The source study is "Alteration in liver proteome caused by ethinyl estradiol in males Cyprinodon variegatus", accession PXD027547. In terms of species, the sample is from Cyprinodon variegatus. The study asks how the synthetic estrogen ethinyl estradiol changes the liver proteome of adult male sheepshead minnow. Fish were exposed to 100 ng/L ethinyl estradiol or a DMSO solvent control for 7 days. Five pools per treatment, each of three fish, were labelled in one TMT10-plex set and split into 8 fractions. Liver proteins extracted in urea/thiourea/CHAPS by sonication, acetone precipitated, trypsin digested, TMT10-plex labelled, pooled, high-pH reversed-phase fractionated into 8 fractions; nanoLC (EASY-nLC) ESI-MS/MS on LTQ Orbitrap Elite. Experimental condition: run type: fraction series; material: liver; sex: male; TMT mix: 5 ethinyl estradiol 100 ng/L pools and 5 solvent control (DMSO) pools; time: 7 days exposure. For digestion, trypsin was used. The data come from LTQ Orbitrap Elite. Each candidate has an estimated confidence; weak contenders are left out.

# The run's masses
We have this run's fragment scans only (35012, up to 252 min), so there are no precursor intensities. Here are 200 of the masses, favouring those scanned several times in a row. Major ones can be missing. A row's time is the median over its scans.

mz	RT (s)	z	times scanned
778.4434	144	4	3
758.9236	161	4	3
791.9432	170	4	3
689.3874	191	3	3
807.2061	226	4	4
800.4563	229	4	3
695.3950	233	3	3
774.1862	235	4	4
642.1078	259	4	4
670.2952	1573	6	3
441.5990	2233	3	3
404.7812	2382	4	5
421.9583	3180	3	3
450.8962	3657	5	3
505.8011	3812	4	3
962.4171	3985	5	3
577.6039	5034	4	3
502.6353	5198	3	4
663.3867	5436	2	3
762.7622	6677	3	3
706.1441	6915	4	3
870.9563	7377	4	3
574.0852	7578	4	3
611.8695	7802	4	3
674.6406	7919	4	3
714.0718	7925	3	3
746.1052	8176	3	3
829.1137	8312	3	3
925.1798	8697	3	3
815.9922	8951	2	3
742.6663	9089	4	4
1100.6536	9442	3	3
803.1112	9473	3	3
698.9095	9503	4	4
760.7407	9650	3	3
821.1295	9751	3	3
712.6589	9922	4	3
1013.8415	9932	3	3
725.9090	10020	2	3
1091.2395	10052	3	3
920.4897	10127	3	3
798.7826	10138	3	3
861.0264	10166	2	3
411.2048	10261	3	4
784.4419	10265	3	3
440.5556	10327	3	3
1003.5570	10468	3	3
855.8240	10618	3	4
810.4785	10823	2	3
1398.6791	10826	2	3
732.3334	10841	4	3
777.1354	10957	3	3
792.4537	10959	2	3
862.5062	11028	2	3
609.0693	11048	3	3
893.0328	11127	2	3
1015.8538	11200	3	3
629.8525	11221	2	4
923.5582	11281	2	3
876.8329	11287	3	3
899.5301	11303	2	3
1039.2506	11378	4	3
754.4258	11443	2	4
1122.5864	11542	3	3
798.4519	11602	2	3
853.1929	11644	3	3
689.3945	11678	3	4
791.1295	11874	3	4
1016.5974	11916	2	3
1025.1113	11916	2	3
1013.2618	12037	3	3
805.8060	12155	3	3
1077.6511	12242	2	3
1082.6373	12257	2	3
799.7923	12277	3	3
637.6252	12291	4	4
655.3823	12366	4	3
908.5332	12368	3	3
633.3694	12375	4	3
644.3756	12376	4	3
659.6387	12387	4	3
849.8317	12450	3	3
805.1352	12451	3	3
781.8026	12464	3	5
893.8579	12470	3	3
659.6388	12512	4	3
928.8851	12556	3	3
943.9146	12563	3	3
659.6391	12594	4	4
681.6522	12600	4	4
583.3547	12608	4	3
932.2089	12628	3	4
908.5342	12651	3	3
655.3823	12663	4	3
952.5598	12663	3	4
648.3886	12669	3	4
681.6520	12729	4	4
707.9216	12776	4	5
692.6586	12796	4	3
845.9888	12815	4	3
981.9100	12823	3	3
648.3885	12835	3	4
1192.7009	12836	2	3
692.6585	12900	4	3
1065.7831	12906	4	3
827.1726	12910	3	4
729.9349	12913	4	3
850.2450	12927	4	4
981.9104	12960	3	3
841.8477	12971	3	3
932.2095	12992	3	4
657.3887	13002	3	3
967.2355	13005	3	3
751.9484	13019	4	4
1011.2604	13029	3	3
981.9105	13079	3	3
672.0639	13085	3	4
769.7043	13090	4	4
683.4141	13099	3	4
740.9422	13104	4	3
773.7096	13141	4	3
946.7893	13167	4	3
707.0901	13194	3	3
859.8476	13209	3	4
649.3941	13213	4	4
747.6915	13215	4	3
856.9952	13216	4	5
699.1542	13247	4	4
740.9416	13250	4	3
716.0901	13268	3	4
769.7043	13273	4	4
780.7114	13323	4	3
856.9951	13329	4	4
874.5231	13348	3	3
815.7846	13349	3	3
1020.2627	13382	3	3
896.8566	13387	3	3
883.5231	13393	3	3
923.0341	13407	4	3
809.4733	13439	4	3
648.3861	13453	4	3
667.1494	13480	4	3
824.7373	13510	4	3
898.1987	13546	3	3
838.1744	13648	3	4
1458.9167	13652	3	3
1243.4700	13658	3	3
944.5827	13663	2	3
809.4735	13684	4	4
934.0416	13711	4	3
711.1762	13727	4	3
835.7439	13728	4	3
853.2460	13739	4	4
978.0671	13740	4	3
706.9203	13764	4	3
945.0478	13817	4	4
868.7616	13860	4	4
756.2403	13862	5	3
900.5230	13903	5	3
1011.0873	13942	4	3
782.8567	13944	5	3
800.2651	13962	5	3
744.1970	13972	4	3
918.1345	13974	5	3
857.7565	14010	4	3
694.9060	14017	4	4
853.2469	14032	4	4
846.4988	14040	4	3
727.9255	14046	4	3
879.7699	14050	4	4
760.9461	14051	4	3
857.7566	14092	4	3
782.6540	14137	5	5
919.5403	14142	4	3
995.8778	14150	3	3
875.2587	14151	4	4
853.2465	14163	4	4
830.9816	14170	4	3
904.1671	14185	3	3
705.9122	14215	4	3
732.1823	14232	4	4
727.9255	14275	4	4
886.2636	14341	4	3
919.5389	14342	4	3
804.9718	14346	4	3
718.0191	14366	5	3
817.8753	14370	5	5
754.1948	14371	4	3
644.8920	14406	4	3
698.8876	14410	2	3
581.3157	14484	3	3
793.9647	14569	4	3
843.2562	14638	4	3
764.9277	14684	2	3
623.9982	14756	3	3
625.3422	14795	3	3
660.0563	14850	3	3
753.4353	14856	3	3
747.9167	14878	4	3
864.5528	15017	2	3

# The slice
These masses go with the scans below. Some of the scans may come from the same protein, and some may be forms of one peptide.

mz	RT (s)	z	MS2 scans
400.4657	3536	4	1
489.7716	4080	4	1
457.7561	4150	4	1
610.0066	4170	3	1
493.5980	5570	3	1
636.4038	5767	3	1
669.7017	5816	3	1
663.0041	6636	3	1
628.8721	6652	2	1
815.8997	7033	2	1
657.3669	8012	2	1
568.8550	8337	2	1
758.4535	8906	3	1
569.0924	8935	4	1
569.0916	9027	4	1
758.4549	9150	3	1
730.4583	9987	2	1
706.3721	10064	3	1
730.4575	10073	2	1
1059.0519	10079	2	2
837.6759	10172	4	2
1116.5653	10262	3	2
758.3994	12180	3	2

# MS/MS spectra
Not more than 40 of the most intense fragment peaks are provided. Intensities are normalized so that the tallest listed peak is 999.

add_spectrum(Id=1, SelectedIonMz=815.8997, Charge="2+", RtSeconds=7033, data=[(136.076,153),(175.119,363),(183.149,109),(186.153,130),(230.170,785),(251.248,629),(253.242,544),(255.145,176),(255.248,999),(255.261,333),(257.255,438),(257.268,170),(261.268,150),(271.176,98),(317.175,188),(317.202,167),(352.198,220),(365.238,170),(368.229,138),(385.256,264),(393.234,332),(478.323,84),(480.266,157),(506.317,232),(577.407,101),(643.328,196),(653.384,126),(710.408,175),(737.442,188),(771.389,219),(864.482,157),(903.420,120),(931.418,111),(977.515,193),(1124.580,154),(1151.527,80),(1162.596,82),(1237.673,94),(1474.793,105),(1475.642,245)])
Proposed sequence: (tmt)-SYYQC(cam)WEPLR
Certainty: 0.99
Other possibilities: none
Annotation: whole tag 230.170, y1 175.119, y3 385.256, b4 771.389, b3 643.328, b1 317.202, b2 480.266, immonium Y 136.076, y3-NH3 368.229, a5 903.420, b5 931.418, y2-NH3 271.176, y8 1151.527
Apparently also in the isolation window: (tmt)-YLFGPGPSNVPPR (2+), giving b2 506.317, b3 653.384, b4 710.408, b6 864.482, y10 977.515, y11 1124.580, y12 1237.673

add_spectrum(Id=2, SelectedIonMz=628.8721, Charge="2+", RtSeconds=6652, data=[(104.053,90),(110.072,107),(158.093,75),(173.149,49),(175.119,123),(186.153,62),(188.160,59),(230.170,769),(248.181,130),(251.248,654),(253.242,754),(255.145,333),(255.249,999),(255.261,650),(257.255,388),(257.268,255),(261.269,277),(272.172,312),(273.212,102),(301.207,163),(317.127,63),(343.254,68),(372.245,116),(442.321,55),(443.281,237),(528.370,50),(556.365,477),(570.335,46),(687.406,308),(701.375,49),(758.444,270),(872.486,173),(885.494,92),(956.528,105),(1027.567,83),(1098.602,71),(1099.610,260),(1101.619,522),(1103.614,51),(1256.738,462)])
Proposed sequence: (tmt)-AAALMANIPR
Certainty: 0.99
Other possibilities: none
Annotation: whole tag 230.170, b4 556.365, p 1256.738, y2-NH3 255.145, y2 272.172, b5 687.406, b6 758.444, b3 443.281, b7 872.486, b1 301.207, y1 175.119, b2 372.245, y9 956.528, a1 273.212, y8 885.494, immonium M 104.053, y1-NH3 158.093, int(MAN) 317.127, a4 528.370, y6 701.375, y5 570.335

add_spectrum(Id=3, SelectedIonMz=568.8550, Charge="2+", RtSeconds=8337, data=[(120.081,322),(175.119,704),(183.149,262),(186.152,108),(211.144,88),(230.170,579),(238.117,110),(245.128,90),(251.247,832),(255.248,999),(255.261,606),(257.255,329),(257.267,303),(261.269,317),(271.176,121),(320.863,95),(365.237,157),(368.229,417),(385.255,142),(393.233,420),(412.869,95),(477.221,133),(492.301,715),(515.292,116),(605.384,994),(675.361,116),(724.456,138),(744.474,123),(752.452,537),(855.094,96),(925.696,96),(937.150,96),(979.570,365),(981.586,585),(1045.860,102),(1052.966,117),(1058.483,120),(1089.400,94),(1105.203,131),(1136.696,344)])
Proposed sequence: (tmt)-YVLFPLR
Certainty: 0.95
Other possibilities: none
Annotation: b3 605.384, b2 492.301, y1 175.119, whole tag 230.170, b4 752.452, b1 393.233, y3-NH3 368.229, p 1136.696, immonium F 120.081, a1 365.237, y3 385.255, a4 724.456, y6 744.474, y2-NH3 271.176, y4-NH3 515.292

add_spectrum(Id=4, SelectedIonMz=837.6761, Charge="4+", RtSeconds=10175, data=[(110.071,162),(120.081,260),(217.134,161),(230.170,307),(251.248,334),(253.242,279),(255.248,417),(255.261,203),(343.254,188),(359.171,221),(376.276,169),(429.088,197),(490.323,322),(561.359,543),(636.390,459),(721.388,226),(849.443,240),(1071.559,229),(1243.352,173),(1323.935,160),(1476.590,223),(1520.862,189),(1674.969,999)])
Proposed sequence: (tmt)-LFAC(cam)QQDFSPFNVVAWHGNYTPYK(tmt)
Certainty: 0.90
Other possibilities: none
Annotation: b3 561.359, y3 636.390, b2 490.323, whole tag 230.170, immonium F 120.081, b5 849.443, y7 1071.559, b4 721.388, int(PFN) 359.171, b1 343.254, y1 376.276, immonium H 110.071

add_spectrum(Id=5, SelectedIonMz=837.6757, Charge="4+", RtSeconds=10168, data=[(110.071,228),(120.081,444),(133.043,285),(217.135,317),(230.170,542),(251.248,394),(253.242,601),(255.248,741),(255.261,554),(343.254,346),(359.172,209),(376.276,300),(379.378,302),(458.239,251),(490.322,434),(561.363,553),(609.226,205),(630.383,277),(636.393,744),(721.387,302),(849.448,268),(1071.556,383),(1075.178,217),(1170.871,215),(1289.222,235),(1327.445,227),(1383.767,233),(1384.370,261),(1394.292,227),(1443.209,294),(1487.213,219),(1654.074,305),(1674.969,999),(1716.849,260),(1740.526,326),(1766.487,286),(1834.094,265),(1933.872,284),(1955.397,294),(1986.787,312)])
Same precursor as scan 4 and at about the same time. Shared peaks include that scan's b1, b2, b3, b4, b5, y1, y3 and y7.
Proposed sequence: (tmt)-LFAC(cam)QQDFSPFNVVAWHGNYTPYK(tmt)
Certainty: 0.90
Other possibilities: none
Annotation: y3 636.393, b3 561.363, whole tag 230.170, immonium F 120.081, b2 490.322, y7 1071.556, b1 343.254, b4 721.387, y1 376.276, immonium C(cam) 133.043, b5 849.448, int(PFNV) 458.239, immonium H 110.071, int(PFN) 359.172

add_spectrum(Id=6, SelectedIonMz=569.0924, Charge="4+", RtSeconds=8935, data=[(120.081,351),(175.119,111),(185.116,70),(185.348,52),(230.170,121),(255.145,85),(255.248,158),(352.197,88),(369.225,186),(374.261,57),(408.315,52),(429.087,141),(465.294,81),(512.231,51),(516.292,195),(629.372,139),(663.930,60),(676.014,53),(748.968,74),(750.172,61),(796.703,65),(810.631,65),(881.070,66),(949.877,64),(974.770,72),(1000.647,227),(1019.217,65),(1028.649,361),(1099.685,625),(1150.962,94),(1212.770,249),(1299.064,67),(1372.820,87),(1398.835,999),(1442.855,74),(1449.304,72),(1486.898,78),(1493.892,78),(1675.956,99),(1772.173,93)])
Proposed sequence: (tmt)-STK(tmt)PGVAIADFVIFPPR
Certainty: 0.99
Other possibilities: none
Annotation: b10 1398.835, b7 1099.685, b6 1028.649, immonium F 120.081, b8 1212.770, a6 1000.647, y4 516.292, y3 369.225, y5 629.372, whole tag 230.170, y1 175.119, y3-NH3 352.197, y2-NH3 255.145, b5++ 465.294, y3++ 185.116

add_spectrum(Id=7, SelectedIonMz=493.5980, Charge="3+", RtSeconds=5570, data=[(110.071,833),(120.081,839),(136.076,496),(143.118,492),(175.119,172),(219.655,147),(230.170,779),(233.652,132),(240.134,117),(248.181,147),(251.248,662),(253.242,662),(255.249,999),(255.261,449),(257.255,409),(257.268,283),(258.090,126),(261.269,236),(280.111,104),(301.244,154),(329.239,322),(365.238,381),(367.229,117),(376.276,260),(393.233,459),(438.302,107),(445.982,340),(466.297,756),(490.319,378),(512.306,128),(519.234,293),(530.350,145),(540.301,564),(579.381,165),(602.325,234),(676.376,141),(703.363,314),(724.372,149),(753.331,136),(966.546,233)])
Proposed sequence: (tmt)-VHLFAYPC(cam)SR
Certainty: 0.99
Other possibilities: none
Annotation: immonium F 120.081, immonium H 110.071, whole tag 230.170, b2 466.297, immonium Y 136.076, b1 329.239, y4 519.234, y1 175.119, b3 579.381, a1 301.244, y6 753.331, b2++ 233.652, a2 438.302

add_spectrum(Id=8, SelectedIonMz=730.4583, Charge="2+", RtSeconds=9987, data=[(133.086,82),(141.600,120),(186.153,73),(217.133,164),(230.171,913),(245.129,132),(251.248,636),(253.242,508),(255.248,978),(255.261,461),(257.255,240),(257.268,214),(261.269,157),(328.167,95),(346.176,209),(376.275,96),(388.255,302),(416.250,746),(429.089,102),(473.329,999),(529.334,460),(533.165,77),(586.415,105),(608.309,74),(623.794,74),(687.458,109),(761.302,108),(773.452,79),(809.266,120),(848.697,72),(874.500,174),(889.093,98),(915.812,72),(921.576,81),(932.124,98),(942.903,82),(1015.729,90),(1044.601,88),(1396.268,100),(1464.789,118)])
Proposed sequence: (tmt)-WLPFTIPK(tmt)
Certainty: 0.99
Other possibilities: none
Annotation: y2 473.329, whole tag 230.171, b1 416.250, b2 529.334, a1 388.255, int(PFT) 346.176, b5 874.500, y4 687.458, y3 586.415, y1 376.275, int(PFT-H2O) 328.167, b4 773.452

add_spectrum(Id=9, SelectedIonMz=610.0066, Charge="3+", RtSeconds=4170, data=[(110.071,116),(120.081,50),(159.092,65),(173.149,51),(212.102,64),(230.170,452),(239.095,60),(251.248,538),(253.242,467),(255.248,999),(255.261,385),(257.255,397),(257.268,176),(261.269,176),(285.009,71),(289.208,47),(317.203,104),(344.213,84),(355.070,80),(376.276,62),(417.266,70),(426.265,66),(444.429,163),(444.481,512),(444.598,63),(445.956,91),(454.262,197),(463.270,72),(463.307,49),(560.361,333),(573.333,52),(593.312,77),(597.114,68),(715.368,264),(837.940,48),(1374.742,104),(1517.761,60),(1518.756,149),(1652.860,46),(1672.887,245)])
Proposed sequence: (tmt)-SHFNPNWRPSK(tmt)
Certainty: 0.99
Other possibilities: none
Annotation: whole tag 230.170, y3 560.361, b4 715.368, b2 454.262, immonium H 110.071, y9 1374.742, b1 317.203, a2 426.265, immonium W 159.092, y1 376.276, a3 573.333, immonium F 120.081, y2 463.307, a1 289.208

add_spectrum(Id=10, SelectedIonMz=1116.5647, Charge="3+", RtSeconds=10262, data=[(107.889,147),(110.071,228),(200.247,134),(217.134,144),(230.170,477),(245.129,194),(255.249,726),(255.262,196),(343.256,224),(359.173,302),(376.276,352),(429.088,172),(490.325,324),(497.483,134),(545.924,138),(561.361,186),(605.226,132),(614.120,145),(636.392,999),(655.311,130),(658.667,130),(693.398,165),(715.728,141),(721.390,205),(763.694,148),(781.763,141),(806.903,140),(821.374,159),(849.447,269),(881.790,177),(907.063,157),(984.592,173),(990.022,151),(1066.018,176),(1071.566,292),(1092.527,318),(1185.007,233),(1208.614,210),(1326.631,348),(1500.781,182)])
The same neutral mass as scan 5, in a different charge state, but 2 min later. The peaks in common include that scan's b1, b2, b3, b4, b5, y1, y3 and y7.
Proposed sequence: (tmt)-LFAC(cam)QQDFSPFNVVAWHGNYTPYK(tmt)
Certainty: 0.90
Other possibilities: none
Annotation: y3 636.392, whole tag 230.170, y1 376.276, b9 1326.631, b2 490.325, b7 1092.527, int(PFN) 359.173, y7 1071.566, b5 849.447, immonium H 110.071, b1 343.256, y8 1208.614, b4 721.390, int(PF) 245.129, b3 561.361, a4 693.398, int(PF-CO) 217.134

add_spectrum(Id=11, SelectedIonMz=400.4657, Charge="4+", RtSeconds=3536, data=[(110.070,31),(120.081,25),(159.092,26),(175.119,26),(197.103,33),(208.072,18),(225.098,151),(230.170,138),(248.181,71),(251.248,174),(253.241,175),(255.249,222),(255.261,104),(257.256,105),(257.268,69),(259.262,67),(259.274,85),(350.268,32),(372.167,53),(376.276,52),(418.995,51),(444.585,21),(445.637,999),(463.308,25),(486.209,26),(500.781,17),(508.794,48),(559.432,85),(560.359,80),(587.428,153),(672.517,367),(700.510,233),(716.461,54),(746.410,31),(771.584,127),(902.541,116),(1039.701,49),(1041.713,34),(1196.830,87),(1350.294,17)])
Relative to scan 9, this peptide measures about 229.16 Da lighter. The peaks in common include scan 9's y1, y2 and y3. Shifted by that mass: scan 9's b2 to 225.098, b4 to 486.209.
Proposed sequence: SHFNPNWRPSK(tmt)
Certainty: 0.99
Other possibilities: none
Annotation: b2 225.098, whole tag 230.170, y5 902.541, y3 560.359, y4 716.461, b3 372.167, y1 376.276, y6++ 508.794, a2 197.103, immonium H 110.070, immonium W 159.092, b4 486.209, y2 463.308, immonium F 120.081

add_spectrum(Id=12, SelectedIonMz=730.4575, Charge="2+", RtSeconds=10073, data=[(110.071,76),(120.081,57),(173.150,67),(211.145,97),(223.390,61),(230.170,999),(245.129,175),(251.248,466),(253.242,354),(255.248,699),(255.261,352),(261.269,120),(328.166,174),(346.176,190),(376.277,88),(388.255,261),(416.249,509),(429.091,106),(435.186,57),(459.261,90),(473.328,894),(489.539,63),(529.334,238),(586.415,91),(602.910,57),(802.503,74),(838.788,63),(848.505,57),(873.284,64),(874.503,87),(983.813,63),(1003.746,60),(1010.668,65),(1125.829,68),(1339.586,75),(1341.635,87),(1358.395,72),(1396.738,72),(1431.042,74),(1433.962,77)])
The same precursor as scan 8. Shared peaks include that scan's b1, b2, b5, y1, y2 and y3.
Proposed sequence: (tmt)-WLPFTIPK(tmt)
Certainty: 0.98
Other possibilities: none
Annotation: whole tag 230.170, y2 473.328, b1 416.249, a1 388.255, b2 529.334, int(PFT) 346.176, int(PFT-H2O) 328.166, y3 586.415, int(LPFT) 459.261, y1 376.277, b5 874.503, immonium F 120.081

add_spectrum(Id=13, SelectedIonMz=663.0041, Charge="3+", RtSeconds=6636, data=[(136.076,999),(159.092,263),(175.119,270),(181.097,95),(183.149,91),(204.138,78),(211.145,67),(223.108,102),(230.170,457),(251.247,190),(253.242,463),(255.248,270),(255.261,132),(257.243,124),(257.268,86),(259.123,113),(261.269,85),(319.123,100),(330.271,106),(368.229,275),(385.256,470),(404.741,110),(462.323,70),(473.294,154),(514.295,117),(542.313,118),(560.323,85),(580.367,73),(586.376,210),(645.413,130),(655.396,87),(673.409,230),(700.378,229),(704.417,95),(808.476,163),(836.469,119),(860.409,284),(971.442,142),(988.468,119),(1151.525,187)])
Against scan 1, the neutral mass is about 356.21 Da heavier. Shared peaks include that scan's y1, y3 and y8. Shifted by that mass: that scan's b1 to 673.409 (b4 here), b2 to 836.469 (b5 here).
Proposed sequence: LDK(tmt)SYYQC(cam)WEPLR
Certainty: 0.99
Other possibilities: none
Annotation: immonium Y 136.076, y3 385.256, whole tag 230.170, y6 860.409, y3-NH3 368.229, y1 175.119, immonium W 159.092, b4 673.409, y5 700.378, b3 586.376, y8 1151.525, a5 808.476, int(DK(tmt)) 473.294, y7-NH3 971.442, a4 645.413, y7 988.468, b5 836.469, int(DK(tmt)S-H2O) 542.313, y4 514.295, int(PL-CO) 183.149, b4-H2O 655.396, int(DK(tmt)S) 560.323, int(PL) 211.145

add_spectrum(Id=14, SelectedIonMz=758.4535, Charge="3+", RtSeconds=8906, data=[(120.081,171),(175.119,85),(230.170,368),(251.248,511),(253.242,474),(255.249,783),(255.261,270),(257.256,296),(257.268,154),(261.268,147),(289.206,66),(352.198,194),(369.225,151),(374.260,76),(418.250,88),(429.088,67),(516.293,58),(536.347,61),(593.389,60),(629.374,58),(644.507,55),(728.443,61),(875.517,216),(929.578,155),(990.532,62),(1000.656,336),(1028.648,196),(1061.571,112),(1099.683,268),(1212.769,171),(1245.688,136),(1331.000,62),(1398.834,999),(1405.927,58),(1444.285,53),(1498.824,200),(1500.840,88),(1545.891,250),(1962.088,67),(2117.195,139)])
The same neutral mass as scan 6, in a different charge state and at about the same time. The peaks in common include that scan's b6, b7, b8, b10, y1, y3, y4 and y5.
Proposed sequence: (tmt)-STK(tmt)PGVAIADFVIFPPR
Certainty: 0.99
Other possibilities: none
Annotation: b10 1398.834, whole tag 230.170, a6 1000.656, b7 1099.683, b11 1545.891, y7 875.517, y14 1498.824, b6 1028.648, y3-NH3 352.198, b8 1212.769, immonium F 120.081, b5 929.578, y3 369.225, y11 1245.688, y9 1061.571, b2 418.250, y1 175.119, a1 289.206, y8 990.532, y6 728.443, y5 629.374, y4 516.293

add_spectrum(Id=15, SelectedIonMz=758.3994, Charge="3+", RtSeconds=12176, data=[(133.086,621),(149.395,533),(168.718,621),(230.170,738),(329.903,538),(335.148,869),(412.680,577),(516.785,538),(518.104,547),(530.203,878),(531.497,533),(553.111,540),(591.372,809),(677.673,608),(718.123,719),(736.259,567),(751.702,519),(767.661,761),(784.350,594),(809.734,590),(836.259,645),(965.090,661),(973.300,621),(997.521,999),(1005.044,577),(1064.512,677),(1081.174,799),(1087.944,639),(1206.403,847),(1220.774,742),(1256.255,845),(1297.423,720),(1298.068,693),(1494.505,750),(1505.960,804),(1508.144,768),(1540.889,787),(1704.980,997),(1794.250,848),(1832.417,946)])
Proposed sequence: (tmt)-LTFMSSTLVTVFGIPDC(cam)R
Certainty: 0.55
Other possibilities: none
Annotation: b7 997.521, y4-NH3 530.203, y2 335.148, b3 591.372, whole tag 230.170, y9 1064.512

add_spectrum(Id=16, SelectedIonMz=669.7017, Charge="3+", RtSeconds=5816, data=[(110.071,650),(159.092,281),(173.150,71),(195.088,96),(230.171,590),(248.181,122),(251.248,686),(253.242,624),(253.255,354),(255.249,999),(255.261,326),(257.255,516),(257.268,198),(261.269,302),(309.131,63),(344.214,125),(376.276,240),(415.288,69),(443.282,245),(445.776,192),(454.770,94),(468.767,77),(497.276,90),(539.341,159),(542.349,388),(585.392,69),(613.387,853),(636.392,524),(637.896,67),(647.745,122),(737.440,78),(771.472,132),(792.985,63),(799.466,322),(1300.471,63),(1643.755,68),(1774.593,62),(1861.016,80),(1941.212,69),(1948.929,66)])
Proposed sequence: (tmt)-NVVAWHGNYTPYK(tmt)
Certainty: 0.99
Other possibilities: none
Annotation: b4 613.387, immonium H 110.071, whole tag 230.171, y3 636.392, b3 542.349, b5 799.466, immonium W 159.092, b2 443.282, y1 376.276, y2 539.341, a5 771.472, b1 344.214, int(HG) 195.088, b7++ 497.276, y4 737.440, b6++ 468.767, a4 585.392, a2 415.288, int(HGN) 309.131

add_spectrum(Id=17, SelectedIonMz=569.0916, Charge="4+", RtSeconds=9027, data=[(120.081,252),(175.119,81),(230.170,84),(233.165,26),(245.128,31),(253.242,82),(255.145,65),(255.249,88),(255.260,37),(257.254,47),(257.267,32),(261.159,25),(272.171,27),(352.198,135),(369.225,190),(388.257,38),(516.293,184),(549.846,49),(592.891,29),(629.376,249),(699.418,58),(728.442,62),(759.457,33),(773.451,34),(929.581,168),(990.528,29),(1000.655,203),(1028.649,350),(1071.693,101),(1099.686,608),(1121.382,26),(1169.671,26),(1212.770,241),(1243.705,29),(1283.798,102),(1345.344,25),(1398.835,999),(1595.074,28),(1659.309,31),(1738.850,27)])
The same neutral mass as scan 14, at another charge, but 2 min later. The peaks in common include scan 14's b7, b8, b10, y1, y3, y4, y5 and y6.
Proposed sequence: (tmt)-STK(tmt)PGVAIADFVIFPPR
Certainty: 0.99
Other possibilities: none
Annotation: b10 1398.835, b7 1099.686, b6 1028.649, immonium F 120.081, y5 629.376, b8 1212.770, a6 1000.655, y3 369.225, y4 516.293, b5 929.581, y3-NH3 352.198, b9 1283.798, a7 1071.693, whole tag 230.170, y1 175.119, y2-NH3 255.145, y6 728.442, b3++ 388.257, b11++ 773.451, int(FP) 245.128, y2 272.171, int(IF-CO) 233.165, int(IF) 261.159

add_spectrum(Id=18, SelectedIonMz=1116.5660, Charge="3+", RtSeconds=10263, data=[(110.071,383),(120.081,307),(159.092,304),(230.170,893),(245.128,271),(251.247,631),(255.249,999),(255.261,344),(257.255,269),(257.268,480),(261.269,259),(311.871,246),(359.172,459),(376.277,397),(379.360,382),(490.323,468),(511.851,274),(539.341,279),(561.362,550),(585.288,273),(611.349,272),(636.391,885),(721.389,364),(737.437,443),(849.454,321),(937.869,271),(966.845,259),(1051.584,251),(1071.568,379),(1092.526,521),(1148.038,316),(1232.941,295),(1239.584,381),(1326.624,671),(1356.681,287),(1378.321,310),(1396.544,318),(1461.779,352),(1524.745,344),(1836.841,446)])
The same neutral mass as scan 4, in a different charge state. The peaks in common include that scan's b2, b3, b4, b5, y1, y3 and y7.
Proposed sequence: (tmt)-LFAC(cam)QQDFSPFNVVAWHGNYTPYK(tmt)
Certainty: 0.99
Other possibilities: none
Annotation: whole tag 230.170, y3 636.391, b9 1326.624, b3 561.362, b7 1092.526, b2 490.323, int(PFN) 359.172, y4 737.437, y1 376.277, immonium H 110.071, b8 1239.584, y7 1071.568, b4 721.389, b5 849.454, immonium F 120.081, immonium W 159.092, y2 539.341, int(PF) 245.128

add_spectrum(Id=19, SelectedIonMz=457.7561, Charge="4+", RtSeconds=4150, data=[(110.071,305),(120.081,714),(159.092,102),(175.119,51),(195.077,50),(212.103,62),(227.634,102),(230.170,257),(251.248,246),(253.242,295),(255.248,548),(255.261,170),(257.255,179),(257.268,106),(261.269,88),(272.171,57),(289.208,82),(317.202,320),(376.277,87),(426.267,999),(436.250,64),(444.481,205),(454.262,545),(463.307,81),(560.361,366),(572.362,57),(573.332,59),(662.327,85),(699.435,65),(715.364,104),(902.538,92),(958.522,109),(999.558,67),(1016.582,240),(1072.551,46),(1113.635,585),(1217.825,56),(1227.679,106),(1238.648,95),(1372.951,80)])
Same neutral mass as scan 9, at another charge and at about the same time. Shared peaks include scan 9's b1, b2, y1, y2 and y3.
Proposed sequence: (tmt)-SHFNPNWRPSK(tmt)
Certainty: 0.99
Other possibilities: none
Annotation: a2 426.267, immonium F 120.081, y7 1113.635, b2 454.262, y3 560.361, b1 317.202, immonium H 110.071, whole tag 230.170, y6 1016.582, y8 1227.679, b2++ 227.634, immonium W 159.092, y5 902.538, y1 376.277, a1 289.208, y2 463.307, y6-NH3 999.558, y4-NH3 699.435, b2-H2O 436.250, int(NP) 212.103, a3 573.332, y3-NH3++ 272.171

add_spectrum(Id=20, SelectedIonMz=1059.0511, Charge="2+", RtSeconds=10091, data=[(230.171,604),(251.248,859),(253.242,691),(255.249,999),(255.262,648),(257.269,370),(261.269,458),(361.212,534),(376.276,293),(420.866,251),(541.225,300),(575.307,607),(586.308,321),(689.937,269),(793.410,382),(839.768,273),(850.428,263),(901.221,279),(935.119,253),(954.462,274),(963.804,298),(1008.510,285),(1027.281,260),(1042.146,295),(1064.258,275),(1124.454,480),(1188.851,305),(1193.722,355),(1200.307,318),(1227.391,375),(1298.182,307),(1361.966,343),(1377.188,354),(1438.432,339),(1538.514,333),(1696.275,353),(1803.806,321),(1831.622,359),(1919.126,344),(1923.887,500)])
Proposed sequence: (tmt)-MVDFAGWSMPVQYK(tmt)
Certainty: 0.90
Other possibilities: none
Annotation: b3 575.307, whole tag 230.171, b1 361.212, b5 793.410, y1 376.276, b6 850.428

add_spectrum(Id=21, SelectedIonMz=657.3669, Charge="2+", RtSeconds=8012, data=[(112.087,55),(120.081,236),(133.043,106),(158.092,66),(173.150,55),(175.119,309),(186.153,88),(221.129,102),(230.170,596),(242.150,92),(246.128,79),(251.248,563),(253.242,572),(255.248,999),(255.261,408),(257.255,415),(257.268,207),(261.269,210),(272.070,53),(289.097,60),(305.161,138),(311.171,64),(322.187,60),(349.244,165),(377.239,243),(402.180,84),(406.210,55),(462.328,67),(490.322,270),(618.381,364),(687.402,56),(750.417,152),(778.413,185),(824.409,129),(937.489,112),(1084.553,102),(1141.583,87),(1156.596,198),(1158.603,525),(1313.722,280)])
Proposed sequence: (tmt)-FIQC(cam)LTFR
Certainty: 0.99
Other possibilities: none
Annotation: whole tag 230.170, b3 618.381, y1 175.119, p 1313.722, b2 490.322, b1 377.239, immonium F 120.081, b4 778.413, a1 349.244, a4 750.417, y2-NH3 305.161, y6 824.409, y7 937.489, immonium C(cam) 133.043, int(IQC(cam)) 402.180, a2 462.328, y1-NH3 158.092, y2 322.187, immonium R-NH3 112.087, y3-NH3 406.210

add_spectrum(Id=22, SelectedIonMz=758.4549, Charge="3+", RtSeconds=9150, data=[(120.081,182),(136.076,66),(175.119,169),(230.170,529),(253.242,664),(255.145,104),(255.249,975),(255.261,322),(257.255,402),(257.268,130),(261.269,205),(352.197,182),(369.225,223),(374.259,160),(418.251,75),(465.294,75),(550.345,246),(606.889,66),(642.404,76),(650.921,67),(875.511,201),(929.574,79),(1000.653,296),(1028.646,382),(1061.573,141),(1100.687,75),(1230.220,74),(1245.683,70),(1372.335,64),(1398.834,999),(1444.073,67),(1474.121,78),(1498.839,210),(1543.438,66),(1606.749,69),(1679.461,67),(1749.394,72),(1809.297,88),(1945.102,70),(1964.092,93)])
The same neutral mass as scan 6, at another charge, but 4 min later. Shared peaks include scan 6's b5++, b6, b10, y1 and y3.
Proposed sequence: (tmt)-STK(tmt)PGVAIADFVIFPPR
Certainty: 0.99
Other possibilities: none
Annotation: b10 1398.834, whole tag 230.170, b6 1028.646, a6 1000.653, b7++ 550.345, y3 369.225, y14 1498.839, y7 875.511, immonium F 120.081, y3-NH3 352.197, y1 175.119, y9 1061.573, y2-NH3 255.145, b5 929.574, b9++ 642.404, b5++ 465.294, b2 418.251, y11 1245.683, b8++ 606.889

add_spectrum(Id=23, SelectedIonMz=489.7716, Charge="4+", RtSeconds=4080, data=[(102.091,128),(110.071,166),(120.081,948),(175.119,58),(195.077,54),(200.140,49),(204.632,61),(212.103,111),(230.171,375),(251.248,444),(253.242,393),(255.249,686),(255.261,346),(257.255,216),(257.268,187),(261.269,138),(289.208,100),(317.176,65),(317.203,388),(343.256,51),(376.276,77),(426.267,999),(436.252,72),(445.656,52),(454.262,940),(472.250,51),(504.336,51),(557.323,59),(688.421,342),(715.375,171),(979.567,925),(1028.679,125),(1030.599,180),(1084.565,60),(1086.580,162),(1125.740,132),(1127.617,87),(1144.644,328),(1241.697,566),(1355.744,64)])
Against scan 9, the neutral mass is about 128.06 Da heavier. Recurring here: scan 9's b1, b2 and b4. Shifted by that mass: that scan's y1 to 504.336 (y2 here), y3 to 688.421 (y4 here).
Proposed sequence: (tmt)-SHFNPNWRPSK(tmt)Q
Certainty: 0.99
Other possibilities: none
Annotation: a2 426.267, immonium F 120.081, b2 454.262, y8 1241.697, b1 317.203, whole tag 230.171, y4 688.421, y7 1144.644, y6 1030.599, b4 715.375, immonium H 110.071, int(NP) 212.103, a1 289.208, y7-NH3 1127.617, b2-H2O 436.252, y9 1355.744, y2 504.336

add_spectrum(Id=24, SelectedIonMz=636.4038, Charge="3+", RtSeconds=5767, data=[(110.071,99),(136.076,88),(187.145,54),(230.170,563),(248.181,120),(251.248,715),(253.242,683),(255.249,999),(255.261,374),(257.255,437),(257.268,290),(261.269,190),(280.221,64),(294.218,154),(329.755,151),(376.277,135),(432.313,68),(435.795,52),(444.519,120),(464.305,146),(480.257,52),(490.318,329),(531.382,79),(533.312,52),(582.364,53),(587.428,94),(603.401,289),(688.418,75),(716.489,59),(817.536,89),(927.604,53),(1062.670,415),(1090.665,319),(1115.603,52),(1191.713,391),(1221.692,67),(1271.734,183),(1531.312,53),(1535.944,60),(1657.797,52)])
Proposed sequence: (tmt)-K(tmt)VPSGYTIINK(tmt)
Certainty: 0.99
Other possibilities: none
Annotation: whole tag 230.170, a6 1062.670, b7 1191.713, y2 490.318, b6 1090.665, y3 603.401, b1++ 294.218, b5++ 464.305, y1 376.277, b1 587.428, y5 817.536, immonium Y 136.076, y4 716.489, b5 927.604, b4++ 435.795

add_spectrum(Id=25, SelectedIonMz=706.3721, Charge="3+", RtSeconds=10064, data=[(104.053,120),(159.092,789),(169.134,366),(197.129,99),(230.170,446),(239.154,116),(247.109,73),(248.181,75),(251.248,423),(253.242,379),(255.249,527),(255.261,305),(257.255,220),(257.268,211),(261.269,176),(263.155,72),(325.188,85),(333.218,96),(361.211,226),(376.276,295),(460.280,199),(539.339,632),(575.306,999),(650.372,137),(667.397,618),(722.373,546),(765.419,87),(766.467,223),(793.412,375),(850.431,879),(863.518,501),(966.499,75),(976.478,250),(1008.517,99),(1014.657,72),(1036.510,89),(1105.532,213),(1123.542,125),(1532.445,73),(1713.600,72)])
Same neutral mass as scan 20, in a different charge state and at about the same time. The peaks in common include that scan's b1, b3, b5, b6 and y1.
Proposed sequence: (tmt)-MVDFAGWSMPVQYK(tmt)
Certainty: 0.99
Other possibilities: none
Annotation: b3 575.306, b6 850.431, immonium W 159.092, y2 539.339, y3 667.397, b4 722.373, y5 863.518, whole tag 230.170, b5 793.412, int(PV-CO) 169.134, y1 376.276, b1 361.211, y4 766.467, b8-H2O 1105.532, b2 460.280, y3-NH3 650.372, b8 1123.542, immonium M 104.053, a7 1008.517, int(PV) 197.129, a1 333.218, b7 1036.510, a5 765.419, int(PVQ) 325.188

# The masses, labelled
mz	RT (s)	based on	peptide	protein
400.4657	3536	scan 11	SHFNPNWRPSK(tmt)	Homogentisate 1,2-dioxygenase (A0A3Q2CKA6)
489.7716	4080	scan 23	(tmt)-SHFNPNWRPSK(tmt)Q	Homogentisate 1,2-dioxygenase (A0A3Q2CKA6)
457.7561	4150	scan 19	(tmt)-SHFNPNWRPSK(tmt)	Homogentisate 1,2-dioxygenase (A0A3Q2CKA6)
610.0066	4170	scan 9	(tmt)-SHFNPNWRPSK(tmt)	Homogentisate 1,2-dioxygenase (A0A3Q2CKA6)
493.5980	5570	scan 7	(tmt)-VHLFAYPC(cam)SR	EMAP like 4 (A0A3Q2CQF3)
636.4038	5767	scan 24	(tmt)-K(tmt)VPSGYTIINK(tmt)	Homogentisate 1,2-dioxygenase (A0A3Q2CKA6)
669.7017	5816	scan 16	(tmt)-NVVAWHGNYTPYK(tmt)	Homogentisate 1,2-dioxygenase (A0A3Q2CKA6)
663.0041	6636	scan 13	LDK(tmt)SYYQC(cam)WEPLR	Homogentisate 1,2-dioxygenase (A0A3Q2CKA6)
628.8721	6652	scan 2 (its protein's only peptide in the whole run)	(tmt)-AAALMANIPR	14 kDa phosphohistidine phosphatase (A0A3Q2FCW4) (rests on one peptide)
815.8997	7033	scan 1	(tmt)-SYYQC(cam)WEPLR	Homogentisate 1,2-dioxygenase (A0A3Q2CKA6)
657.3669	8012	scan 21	(tmt)-FIQC(cam)LTFR	EMAP like 4 (A0A3Q2CQF3)
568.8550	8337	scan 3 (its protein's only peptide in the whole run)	(tmt)-YVLFPLR	Tyrosine--tRNA ligase (A0A3Q2FZ91) (rests on one peptide)
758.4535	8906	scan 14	(tmt)-STK(tmt)PGVAIADFVIFPPR	Homogentisate 1,2-dioxygenase (A0A3Q2CKA6)
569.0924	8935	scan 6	(tmt)-STK(tmt)PGVAIADFVIFPPR	Homogentisate 1,2-dioxygenase (A0A3Q2CKA6)
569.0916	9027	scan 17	(tmt)-STK(tmt)PGVAIADFVIFPPR	Homogentisate 1,2-dioxygenase (A0A3Q2CKA6)
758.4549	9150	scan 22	(tmt)-STK(tmt)PGVAIADFVIFPPR	Homogentisate 1,2-dioxygenase (A0A3Q2CKA6)
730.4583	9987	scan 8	(tmt)-WLPFTIPK(tmt)	Homogentisate 1,2-dioxygenase (A0A3Q2CKA6)
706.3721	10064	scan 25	(tmt)-MVDFAGWSMPVQYK(tmt)	Aminomethyltransferase (A0A3Q2CTK3)
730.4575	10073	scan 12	(tmt)-WLPFTIPK(tmt)	Homogentisate 1,2-dioxygenase (A0A3Q2CKA6)
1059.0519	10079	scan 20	(tmt)-MVDFAGWSMPVQYK(tmt)	Aminomethyltransferase (A0A3Q2CTK3)
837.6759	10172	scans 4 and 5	(tmt)-LFAC(cam)QQDFSPFNVVAWHGNYTPYK(tmt)	Homogentisate 1,2-dioxygenase (A0A3Q2CKA6)
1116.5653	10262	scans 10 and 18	(tmt)-LFAC(cam)QQDFSPFNVVAWHGNYTPYK(tmt)	Homogentisate 1,2-dioxygenase (A0A3Q2CKA6)
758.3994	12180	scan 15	(tmt)-LTFMSSTLVTVFGIPDC(cam)R (uncertain)	Aminomethyltransferase (A0A3Q2CTK3), if the peptide is right

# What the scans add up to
- Scans 1, 4, 5, 6, 8, 9, 10, 11, 12, 13, 14, 16, 17, 18, 19, 22, 23 and 24: 9 peptides of Homogentisate 1,2-dioxygenase (A0A3Q2CKA6). These scans cover residues 97-104, 238-248, 253-276, 305-321 and 419-443 of its 443 residues.
- Scans 7 and 21: 2 peptides of EMAP like 4 (A0A3Q2CQF3). These scans cover residues 345-352 and 702-711 of its 857 residues.